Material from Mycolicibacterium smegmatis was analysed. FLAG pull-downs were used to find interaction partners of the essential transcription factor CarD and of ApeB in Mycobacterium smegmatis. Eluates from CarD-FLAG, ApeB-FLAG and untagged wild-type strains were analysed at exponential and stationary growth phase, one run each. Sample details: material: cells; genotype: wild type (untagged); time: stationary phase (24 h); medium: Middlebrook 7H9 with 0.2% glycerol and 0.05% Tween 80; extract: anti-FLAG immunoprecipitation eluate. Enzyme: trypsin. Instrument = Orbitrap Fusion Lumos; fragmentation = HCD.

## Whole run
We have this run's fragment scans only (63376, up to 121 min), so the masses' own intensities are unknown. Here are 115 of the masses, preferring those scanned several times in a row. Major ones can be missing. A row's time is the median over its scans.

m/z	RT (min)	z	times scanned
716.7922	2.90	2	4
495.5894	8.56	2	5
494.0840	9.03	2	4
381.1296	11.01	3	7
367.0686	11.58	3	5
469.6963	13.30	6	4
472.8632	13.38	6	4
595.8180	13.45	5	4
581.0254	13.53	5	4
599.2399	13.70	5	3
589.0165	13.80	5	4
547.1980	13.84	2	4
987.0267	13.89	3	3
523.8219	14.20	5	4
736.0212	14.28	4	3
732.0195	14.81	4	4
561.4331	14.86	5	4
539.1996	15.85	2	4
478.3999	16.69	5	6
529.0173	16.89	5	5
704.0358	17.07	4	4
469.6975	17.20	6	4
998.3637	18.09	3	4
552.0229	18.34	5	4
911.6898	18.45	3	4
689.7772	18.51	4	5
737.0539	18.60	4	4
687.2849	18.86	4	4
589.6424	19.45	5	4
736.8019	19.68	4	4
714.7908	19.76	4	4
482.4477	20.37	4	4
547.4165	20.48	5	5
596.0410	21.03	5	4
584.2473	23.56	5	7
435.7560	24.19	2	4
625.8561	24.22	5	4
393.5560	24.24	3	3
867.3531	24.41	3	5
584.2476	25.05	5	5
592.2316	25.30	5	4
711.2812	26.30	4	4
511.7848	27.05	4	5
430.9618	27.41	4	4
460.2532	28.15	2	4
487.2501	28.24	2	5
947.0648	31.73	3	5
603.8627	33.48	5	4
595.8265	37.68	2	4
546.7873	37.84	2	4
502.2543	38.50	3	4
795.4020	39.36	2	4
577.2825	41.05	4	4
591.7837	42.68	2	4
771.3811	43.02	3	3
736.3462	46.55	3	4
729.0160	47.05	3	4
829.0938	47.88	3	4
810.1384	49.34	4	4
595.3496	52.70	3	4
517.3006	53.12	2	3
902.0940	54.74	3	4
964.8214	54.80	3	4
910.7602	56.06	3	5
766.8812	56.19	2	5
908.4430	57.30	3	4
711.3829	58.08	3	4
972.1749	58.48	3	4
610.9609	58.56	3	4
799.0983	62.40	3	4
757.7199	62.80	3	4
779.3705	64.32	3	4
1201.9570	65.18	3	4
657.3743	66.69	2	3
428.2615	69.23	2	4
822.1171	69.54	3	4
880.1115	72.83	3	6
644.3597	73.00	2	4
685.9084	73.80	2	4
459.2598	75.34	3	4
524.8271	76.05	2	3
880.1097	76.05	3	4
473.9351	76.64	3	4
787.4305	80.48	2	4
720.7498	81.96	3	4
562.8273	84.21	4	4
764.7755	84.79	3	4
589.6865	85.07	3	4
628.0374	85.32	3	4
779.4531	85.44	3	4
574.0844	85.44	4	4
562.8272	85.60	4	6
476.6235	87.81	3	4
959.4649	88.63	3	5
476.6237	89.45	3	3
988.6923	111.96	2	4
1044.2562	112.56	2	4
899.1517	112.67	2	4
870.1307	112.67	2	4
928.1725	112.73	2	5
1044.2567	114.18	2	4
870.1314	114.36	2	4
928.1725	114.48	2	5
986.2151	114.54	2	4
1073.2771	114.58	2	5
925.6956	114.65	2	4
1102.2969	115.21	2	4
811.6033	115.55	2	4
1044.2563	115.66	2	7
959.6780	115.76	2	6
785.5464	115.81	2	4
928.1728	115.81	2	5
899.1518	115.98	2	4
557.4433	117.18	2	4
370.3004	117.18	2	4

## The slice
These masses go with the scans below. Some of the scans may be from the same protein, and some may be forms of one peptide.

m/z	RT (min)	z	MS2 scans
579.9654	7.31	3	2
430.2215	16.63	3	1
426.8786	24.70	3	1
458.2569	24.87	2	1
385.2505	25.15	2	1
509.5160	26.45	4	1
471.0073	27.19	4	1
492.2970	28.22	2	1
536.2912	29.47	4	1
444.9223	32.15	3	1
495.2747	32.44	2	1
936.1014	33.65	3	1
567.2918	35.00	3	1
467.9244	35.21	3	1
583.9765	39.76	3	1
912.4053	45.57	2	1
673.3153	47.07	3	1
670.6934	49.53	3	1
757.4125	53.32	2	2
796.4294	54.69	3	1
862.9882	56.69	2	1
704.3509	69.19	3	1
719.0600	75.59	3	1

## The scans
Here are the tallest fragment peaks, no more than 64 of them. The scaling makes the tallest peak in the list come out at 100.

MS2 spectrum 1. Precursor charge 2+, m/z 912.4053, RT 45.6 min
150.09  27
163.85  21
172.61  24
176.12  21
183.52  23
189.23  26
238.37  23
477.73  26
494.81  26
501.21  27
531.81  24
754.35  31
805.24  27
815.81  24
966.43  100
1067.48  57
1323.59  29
Proposed peptide: AGDAWQQTPDFAETMR
ID confidence: 90%
Protein: Epoxide hydrolase EphE (ephE, I7FMD4)
Explained peaks: y8 (966.43) | y9 (1067.48) | y6 (754.35) | y11 (1323.59) | b5 (501.21)

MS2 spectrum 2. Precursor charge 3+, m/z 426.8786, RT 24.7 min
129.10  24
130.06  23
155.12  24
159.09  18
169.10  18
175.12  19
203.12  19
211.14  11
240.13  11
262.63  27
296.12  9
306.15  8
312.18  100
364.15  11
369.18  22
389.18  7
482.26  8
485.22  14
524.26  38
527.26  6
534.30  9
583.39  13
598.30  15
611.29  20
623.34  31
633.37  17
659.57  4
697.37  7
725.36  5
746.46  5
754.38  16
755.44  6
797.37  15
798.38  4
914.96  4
Proposed peptide: LPAAEWSPDHR
ID confidence: 99%
Protein: Uncharacterized protein (MSMEG_0070, A0QNK0)
Explained peaks: y2 (312.18) | y4 (524.26) | y4^2 (262.63) | PAAE internal (369.18) | y5 (611.29) | y1 (175.12) | Imm-W (159.09) | PA internal (169.10) | y6 (797.37) | PAA internal (240.13) | b2 (211.14) | y5^2 (306.15) | b5 (482.26) | y10^3 (389.18)

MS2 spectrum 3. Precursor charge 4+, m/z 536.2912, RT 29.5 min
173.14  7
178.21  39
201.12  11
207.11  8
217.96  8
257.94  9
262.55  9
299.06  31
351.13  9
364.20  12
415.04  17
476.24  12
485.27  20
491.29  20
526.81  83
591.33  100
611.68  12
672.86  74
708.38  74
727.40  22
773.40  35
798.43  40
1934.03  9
Proposed peptide: KLDQIEAYEAARPAWKPR
ID confidence: 90%
Protein: 3-isopropylmalate dehydratase small subunit (leuD, A0QUZ0)
Explained peaks: y10^2 (591.33) | y9^2 (526.81) | y11^2 (672.86) | y12^2 (708.38) | b7 (798.43) | b6 (727.40) | b4 (485.27) | y8^2 (491.29) | b6^2 (364.20)

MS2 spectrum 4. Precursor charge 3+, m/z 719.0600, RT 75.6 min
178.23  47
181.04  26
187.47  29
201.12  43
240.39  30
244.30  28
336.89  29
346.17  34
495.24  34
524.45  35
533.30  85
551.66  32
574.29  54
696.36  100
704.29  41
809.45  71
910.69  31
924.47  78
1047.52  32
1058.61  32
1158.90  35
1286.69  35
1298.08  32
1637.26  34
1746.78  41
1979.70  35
Proposed peptide: TTSLVTAVPFTLDLYGITSR
ID confidence: 60%
Protein: ABC-type amino acid transport system, permease component (MSMEG_3236, A0QXB1), if the peptide is right
Explained peaks: y6 (696.36) | y5 (533.30) | y8 (924.47) | y7 (809.45) | PFTLD internal (574.29) | y3-NH3 (346.17)

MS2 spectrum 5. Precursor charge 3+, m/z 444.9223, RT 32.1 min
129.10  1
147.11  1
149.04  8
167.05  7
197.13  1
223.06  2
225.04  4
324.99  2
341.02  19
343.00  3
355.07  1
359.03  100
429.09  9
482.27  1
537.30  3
Proposed peptide: EITRPVLDYVK
ID confidence: 60%
Protein: Amino acid permease (MSMEG_2772, A0QW15), if the peptide is right
Explained peaks: y9-NH3^2 (537.30) | y1-H2O (129.10) | b4-H2O (482.27) | y1 (147.11)

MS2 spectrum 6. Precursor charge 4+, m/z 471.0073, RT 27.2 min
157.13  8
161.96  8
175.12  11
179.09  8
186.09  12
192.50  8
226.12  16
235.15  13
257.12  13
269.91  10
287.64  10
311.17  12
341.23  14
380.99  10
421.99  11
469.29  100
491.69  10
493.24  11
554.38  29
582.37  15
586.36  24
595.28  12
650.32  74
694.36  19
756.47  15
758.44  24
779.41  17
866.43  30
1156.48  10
Proposed peptide: RAIQIPGAAHSALEYQR
ID confidence: 90%
Protein: Epoxide hydrolase EphE (ephE, I7FMD4)
Explained peaks: b4 (469.29) | y12^2 (650.32) | y7 (866.43) | a5 (554.38) | y6 (779.41) | PGA internal (226.12) | b5 (582.37) | b3 (341.23) | b4^2 (235.15) | y4 (595.28) | y8-H2O^2 (493.24) | y1 (175.12)

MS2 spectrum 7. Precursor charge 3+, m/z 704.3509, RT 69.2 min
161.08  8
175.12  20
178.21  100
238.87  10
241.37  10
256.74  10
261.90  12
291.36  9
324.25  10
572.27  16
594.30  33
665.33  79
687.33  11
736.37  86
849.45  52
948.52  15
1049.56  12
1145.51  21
Proposed peptide: ASDNAIVEDFTVLAAQYQR
ID confidence: 90%
Protein: Uncharacterized protein (MSMEG_0070, A0QNK0)
Explained peaks: y6 (736.37) | y5 (665.33) | y7 (849.45) | y4 (594.30) | b11-H2O (1145.51) | y1 (175.12) | b6 (572.27) | y8 (948.52) | y9 (1049.56)

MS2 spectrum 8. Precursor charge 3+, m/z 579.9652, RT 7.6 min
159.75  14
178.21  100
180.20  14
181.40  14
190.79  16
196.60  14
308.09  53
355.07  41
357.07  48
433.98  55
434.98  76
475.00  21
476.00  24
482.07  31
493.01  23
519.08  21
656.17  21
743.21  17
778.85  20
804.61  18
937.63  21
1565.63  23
Proposed peptide: unidentified

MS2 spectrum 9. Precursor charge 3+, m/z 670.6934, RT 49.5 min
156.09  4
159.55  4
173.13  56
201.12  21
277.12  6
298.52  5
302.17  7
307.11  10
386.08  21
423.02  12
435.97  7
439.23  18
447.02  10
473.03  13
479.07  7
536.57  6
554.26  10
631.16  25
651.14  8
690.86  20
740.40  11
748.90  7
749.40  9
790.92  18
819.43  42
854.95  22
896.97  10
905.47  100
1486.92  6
Proposed peptide: TVTAGTVVVPFRIDDYTR
ID confidence: 90%
Protein: 3-isopropylmalate dehydratase small subunit (leuD, A0QUZ0)
Explained peaks: y16^2 (905.47) | a2 (173.13) | y14^2 (819.43) | y15^2 (854.95) | b2 (201.12) | y11^2 (690.86) | y3 (439.23) | y13^2 (790.92) | y12^2 (740.40) | y4 (554.26) | b3 (302.17)

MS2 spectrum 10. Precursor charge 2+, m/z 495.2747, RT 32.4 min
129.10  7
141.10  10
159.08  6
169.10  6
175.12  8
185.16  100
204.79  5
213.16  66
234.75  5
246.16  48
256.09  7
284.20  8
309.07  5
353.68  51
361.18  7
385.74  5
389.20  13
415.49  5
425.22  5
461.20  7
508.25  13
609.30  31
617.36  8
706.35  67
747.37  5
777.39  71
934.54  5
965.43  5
Proposed peptide: LVAPTFDAR
ID confidence: 99%
Protein: Fatty acid synthase (MSMEI_4637, I7GCU8)
Explained peaks: a2 (185.16) | y7 (777.39) | y6 (706.35) | b2 (213.16) | y6^2 (353.68) | y2 (246.16) | y5 (609.30) | y7^2 (389.20) | y4 (508.25) | AP-CO internal (141.10) | y1 (175.12) | b3 (284.20) | y3 (361.18) | PTFD internal (461.20) | AP internal (169.10)

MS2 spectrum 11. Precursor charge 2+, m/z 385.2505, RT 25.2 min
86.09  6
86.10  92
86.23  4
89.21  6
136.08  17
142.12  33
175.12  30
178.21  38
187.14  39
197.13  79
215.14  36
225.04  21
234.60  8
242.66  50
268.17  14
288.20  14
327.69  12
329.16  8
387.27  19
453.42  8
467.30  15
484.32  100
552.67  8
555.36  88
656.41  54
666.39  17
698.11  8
Proposed peptide: LTAPVIR
ID confidence: 95%
Protein: Fatty acid synthase (MSMEI_4637, I7GCU8)
Explained peaks: y4 (484.32) | Imm-L/I (86.10) | y5 (555.36) | b2-H2O (197.13) | y6 (656.41) | y4^2 (242.66) | a2 (187.14) | b2 (215.14) | y1 (175.12) | y3 (387.27) | y4-NH3 (467.30) | y2 (288.20) | b3-H2O (268.17)

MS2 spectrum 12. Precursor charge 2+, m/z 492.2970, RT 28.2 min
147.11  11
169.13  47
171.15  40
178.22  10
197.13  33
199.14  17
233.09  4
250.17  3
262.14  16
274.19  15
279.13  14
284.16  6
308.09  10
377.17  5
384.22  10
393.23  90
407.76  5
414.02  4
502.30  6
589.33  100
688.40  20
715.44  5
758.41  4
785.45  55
Proposed peptide: VVPVSVEVR
ID confidence: 99%
Protein: Fatty acid synthase (MSMEI_4637, I7GCU8)
Explained peaks: y5 (589.33) | y7^2 (393.23) | y7 (785.45) | VP-CO internal (169.13) | a2 (171.15) | VP internal (197.13) | y6 (688.40) | b2 (199.14) | y2 (274.19) | y7-H2O^2 (384.22) | PVS internal (284.16) | y4 (502.30)

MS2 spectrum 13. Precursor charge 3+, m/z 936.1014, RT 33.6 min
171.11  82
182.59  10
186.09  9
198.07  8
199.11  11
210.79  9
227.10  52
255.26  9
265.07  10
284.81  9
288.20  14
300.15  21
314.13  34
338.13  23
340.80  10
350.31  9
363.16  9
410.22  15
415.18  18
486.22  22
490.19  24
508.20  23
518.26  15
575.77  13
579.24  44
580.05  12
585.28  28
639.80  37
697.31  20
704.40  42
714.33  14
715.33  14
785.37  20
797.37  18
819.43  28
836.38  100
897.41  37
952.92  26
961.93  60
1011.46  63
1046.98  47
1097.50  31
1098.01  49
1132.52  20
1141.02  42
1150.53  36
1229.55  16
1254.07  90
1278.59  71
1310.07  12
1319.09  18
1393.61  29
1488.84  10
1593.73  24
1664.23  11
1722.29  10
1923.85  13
Proposed peptide: AVEPESTAVEAESLDGADTDDSSGGKLR
ID confidence: 99%
Protein: Transmembrane protein (MSMEG_6288, A0R5R8)
Explained peaks: y25^3 (836.38) | y25^2 (1254.07) | b2 (171.11) | y13 (1278.59) | y20^2 (1011.46) | y19^2 (961.93) | EP internal (227.10) | y22^2+i (1098.01) | y21^2 (1046.98) | y23^2 (1141.02) | y7 (704.40) | y18^2 (897.41) | y13^2 (639.80) | y11 (1150.53) | PES internal (314.13) | y22^2 (1097.50) | y14 (1393.61) | PESTAV internal (585.28) | y8 (819.43) | y19-H2O^2 (952.92) | y16 (1593.73) | PESTA internal (486.22) | b3 (300.15) | y11-H2O (1132.52) | y14^2 (697.31) | b8 (785.37) | PEST internal (415.18) | y16^2 (797.37) | y8^2 (410.22) | y10^2 (518.26) | y2 (288.20) | b7 (714.33) | y11^2 (575.77) | y26-NH3^2 (1310.07) | EP-CO internal (199.11)

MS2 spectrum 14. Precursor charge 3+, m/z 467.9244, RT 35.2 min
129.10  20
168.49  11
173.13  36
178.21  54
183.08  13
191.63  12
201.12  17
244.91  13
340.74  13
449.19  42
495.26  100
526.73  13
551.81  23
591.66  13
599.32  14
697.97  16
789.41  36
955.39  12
Proposed peptide: EAVISLDEIKER
ID confidence: 90%
Protein: Indole-3-glycerol phosphate synthase (trpC, A0QX95)
Explained peaks: y8^2 (495.26) | y6 (789.41) | y9^2 (551.81) | b2-H2O (183.08)

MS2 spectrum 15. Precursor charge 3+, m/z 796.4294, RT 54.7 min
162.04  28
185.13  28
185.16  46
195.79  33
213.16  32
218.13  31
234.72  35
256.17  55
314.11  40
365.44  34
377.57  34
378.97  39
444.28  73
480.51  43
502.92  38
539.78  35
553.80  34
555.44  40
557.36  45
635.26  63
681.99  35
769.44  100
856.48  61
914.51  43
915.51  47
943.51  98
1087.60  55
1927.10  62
Proposed peptide: LAALLTQPGTTYDVSSPDLPTVK
ID confidence: 90%
Protein: Cell division protein FtsQ (ftsQ, A0R014)
Explained peaks: y7 (769.44) | y9 (943.51) | y4 (444.28) | PGTTYD internal (635.26) | y8 (856.48) | b3 (256.17) | y5 (557.36) | b2 (185.13)

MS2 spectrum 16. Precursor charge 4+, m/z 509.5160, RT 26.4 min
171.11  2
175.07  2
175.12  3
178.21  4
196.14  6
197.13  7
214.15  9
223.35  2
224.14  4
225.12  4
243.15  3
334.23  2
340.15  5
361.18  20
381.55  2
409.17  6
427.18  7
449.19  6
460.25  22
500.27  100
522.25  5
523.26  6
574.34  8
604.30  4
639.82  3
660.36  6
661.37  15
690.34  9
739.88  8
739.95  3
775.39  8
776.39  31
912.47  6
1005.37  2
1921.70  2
Proposed peptide: SAVADLVTAGTHPSC(+57.02)PKPAR
ID confidence: 90%
Protein: Indole-3-glycerol phosphate synthase (trpC, A0QX95)
Explained peaks: y13^2 (690.34) | y14^2 (739.88) | y8 (912.47) | y11^2 (604.30) | y12^2 (639.82) | y1 (175.12)

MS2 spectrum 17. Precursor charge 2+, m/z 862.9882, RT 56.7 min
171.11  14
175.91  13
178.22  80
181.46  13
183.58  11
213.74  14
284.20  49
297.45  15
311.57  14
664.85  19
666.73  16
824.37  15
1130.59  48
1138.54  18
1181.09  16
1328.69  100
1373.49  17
Proposed peptide: LGILPTPTGFTNGAIPR
ID confidence: 90%
Protein: Peptidoglycan endopeptidase RipA (ripA, A0QX22)
Explained peaks: y13 (1328.69) | b3 (284.20) | y11 (1130.59) | y13^2 (664.85) | b2 (171.11)

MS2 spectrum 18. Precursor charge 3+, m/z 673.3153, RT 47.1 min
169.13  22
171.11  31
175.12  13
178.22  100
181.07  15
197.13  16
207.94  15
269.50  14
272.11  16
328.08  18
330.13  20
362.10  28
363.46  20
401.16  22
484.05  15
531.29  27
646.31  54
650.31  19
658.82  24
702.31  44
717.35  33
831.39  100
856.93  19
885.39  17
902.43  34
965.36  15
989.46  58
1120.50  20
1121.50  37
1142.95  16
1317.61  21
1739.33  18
Proposed peptide: AVMDDVAPVMSANADNLER
ID confidence: 99%
Protein: Uncharacterized protein (MSMEG_0070, A0QNK0)
Explained peaks: y7 (831.39) | y9 (989.46) | y5 (646.31) | b7 (702.31) | y8 (902.43) | y6 (717.35) | b2 (171.11) | MDD internal (362.10) | y4 (531.29) | y12^2 (658.82) | PV-CO internal (169.13) | DDVA internal (401.16) | y10 (1120.50) | DDV internal (330.13) | PV internal (197.13) | y1 (175.12)

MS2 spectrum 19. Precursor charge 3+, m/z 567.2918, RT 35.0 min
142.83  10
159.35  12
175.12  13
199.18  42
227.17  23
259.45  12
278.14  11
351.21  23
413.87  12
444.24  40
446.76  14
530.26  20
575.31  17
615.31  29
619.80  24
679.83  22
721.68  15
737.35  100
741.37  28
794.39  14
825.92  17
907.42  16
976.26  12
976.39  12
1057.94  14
Proposed peptide: LLDEVAGDADAVAERR
ID confidence: 90%
Protein: Fatty acid synthase (MSMEI_4637, I7GCU8)
Explained peaks: y14^2 (737.35) | a2 (199.18) | y8^2 (444.24) | y12^2 (615.31) | y6^2 (351.21) | b2 (227.17) | y13^2 (679.83) | y10^2 (530.26) | y1 (175.12)

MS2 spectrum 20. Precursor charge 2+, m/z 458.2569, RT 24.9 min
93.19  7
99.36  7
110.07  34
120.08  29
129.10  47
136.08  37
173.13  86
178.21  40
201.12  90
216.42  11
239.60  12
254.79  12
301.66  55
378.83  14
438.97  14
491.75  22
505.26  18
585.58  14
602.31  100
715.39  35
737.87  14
Proposed peptide: TVLPQAMR
ID confidence: 65%
Protein: ABC-type amino acid transport system, permease component (MSMEG_3236, A0QXB1), if the peptide is right
Explained peaks: y5 (602.31) | b2 (201.12) | a2 (173.13) | y5^2 (301.66) | y6 (715.39) | y4 (505.26)

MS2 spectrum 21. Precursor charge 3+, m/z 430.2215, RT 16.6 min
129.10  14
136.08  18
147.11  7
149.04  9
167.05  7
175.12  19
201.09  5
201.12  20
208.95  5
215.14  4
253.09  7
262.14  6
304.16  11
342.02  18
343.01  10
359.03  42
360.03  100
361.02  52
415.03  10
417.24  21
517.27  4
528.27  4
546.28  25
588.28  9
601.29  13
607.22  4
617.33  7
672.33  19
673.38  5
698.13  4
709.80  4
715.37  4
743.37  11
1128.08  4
Proposed peptide: LTRDDAAELER
ID confidence: 99%
Protein: Epoxide hydrolase EphE (ephE, I7FMD4)
Explained peaks: y4 (546.28) | y3 (417.24) | y1 (175.12) | b6 (672.33) | b5 (601.29) | b7 (743.37) | y2 (304.16) | y10^2 (588.28) | y5 (617.33) | b2 (215.14) | y4-H2O (528.27) | a7 (715.37)

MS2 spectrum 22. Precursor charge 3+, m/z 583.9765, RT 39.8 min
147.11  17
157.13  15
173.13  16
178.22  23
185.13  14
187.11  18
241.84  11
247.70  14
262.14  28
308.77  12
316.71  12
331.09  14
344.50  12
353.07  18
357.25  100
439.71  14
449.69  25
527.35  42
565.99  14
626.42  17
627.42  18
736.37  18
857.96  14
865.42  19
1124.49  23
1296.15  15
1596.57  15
Proposed peptide: ALVHEWEGSDVAVPLK
ID confidence: 90%
Protein: Amino acid permease (MSMEG_2772, A0QW15)
Explained peaks: y3 (357.25) | y5 (527.35) | b10 (1124.49) | b7 (865.42) | b6 (736.37) | y1 (147.11) | y6 (626.42) | a2 (157.13) | b2 (185.13)

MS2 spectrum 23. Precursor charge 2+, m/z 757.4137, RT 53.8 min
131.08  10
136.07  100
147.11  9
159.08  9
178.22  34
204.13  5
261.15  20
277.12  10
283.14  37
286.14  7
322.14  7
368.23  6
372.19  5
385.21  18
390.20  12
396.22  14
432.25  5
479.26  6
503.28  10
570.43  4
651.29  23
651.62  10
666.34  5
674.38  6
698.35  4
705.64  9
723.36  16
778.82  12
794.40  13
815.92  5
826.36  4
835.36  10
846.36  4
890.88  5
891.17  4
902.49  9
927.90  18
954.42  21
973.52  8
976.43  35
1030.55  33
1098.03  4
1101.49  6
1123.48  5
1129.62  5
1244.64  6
Proposed peptide: VGIDVGAEVLEVSAR
ID confidence: 99%
Protein: Fatty acid synthase (MSMEI_4637, I7GCU8)
Explained peaks: y10 (1030.55) | b4 (385.21) | b8-H2O (723.36) | y8 (902.49) | y9 (973.52) | y6 (674.38) | y12 (1244.64) | y11 (1129.62) | y4 (432.25)
Probable co-eluting peptide: SAYPGQITSNM(+15.99)FC(+57.02)AGYLEGGK [z=3] - y1 (147.11) | b2 (159.08) | y2 (204.13) | y3 (261.15) | b3 (322.14) | y4 (390.20) | y5 (503.28) | y6 (666.34) | y8 (794.40)

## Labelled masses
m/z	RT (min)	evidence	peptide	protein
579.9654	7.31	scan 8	unknown	-
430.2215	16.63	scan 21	LTRDDAAELER	ephE
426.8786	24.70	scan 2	LPAAEWSPDHR	Uncharacterized protein (A0QNK0)
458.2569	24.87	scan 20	TVLPQAMR (uncertain)	ABC-type amino acid transport system, permease component (A0QXB1), if the peptide is right
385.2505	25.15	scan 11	LTAPVIR	Fatty acid synthase (I7GCU8)
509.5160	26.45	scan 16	SAVADLVTAGTHPSC(+57.02)PKPAR	trpC
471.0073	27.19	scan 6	RAIQIPGAAHSALEYQR	ephE
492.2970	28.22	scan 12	VVPVSVEVR	Fatty acid synthase (I7GCU8)
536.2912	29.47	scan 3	KLDQIEAYEAARPAWKPR	leuD
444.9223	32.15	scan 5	EITRPVLDYVK (uncertain)	Amino acid permease (A0QW15), if the peptide is right
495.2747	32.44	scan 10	LVAPTFDAR	Fatty acid synthase (I7GCU8)
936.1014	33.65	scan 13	AVEPESTAVEAESLDGADTDDSSGGKLR	Transmembrane protein (A0R5R8)
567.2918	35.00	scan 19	LLDEVAGDADAVAERR	Fatty acid synthase (I7GCU8)
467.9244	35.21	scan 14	EAVISLDEIKER	trpC
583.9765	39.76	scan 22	ALVHEWEGSDVAVPLK	Amino acid permease (A0QW15)
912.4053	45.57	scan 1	AGDAWQQTPDFAETMR	ephE
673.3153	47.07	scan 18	AVMDDVAPVMSANADNLER	Uncharacterized protein (A0QNK0)
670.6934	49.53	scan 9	TVTAGTVVVPFRIDDYTR	leuD
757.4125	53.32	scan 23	VGIDVGAEVLEVSAR	Fatty acid synthase (I7GCU8)
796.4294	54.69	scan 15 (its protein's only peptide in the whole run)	LAALLTQPGTTYDVSSPDLPTVK	ftsQ (rests on one peptide)
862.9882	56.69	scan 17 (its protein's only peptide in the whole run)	LGILPTPTGFTNGAIPR	ripA (rests on one peptide)
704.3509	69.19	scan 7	ASDNAIVEDFTVLAAQYQR	Uncharacterized protein (A0QNK0)
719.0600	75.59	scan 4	TTSLVTAVPFTLDLYGITSR (uncertain)	ABC-type amino acid transport system, permease component (A0QXB1), if the peptide is right

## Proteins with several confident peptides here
- Scans 1, 6 and 21: 3 peptides of Epoxide hydrolase EphE (ephE, I7FMD4). These scans cover residues 180-190, 196-211 and 215-231 of its 316 residues.
- Scans 2, 7 and 18: 3 peptides of Uncharacterized protein (MSMEG_0070, A0QNK0). These scans cover residues 26-55 and 59-77 of its 111 residues.
- Scans 3 and 9: 2 peptides of 3-isopropylmalate dehydratase small subunit (leuD, A0QUZ0). These scans cover residues 143-160 and 176-193 of its 197 residues.
- Scans 10, 11, 12, 19 and 23: 5 peptides of Fatty acid synthase (MSMEI_4637, I7GCU8). These scans cover residues 363-369, 708-723, 1169-1177, 1316-1330 and 2043-2051 of its 3089 residues.
- Scans 14 and 16: 2 peptides of Indole-3-glycerol phosphate synthase (trpC, A0QX95). These scans cover residues 22-33 and 253-272 of its 272 residues.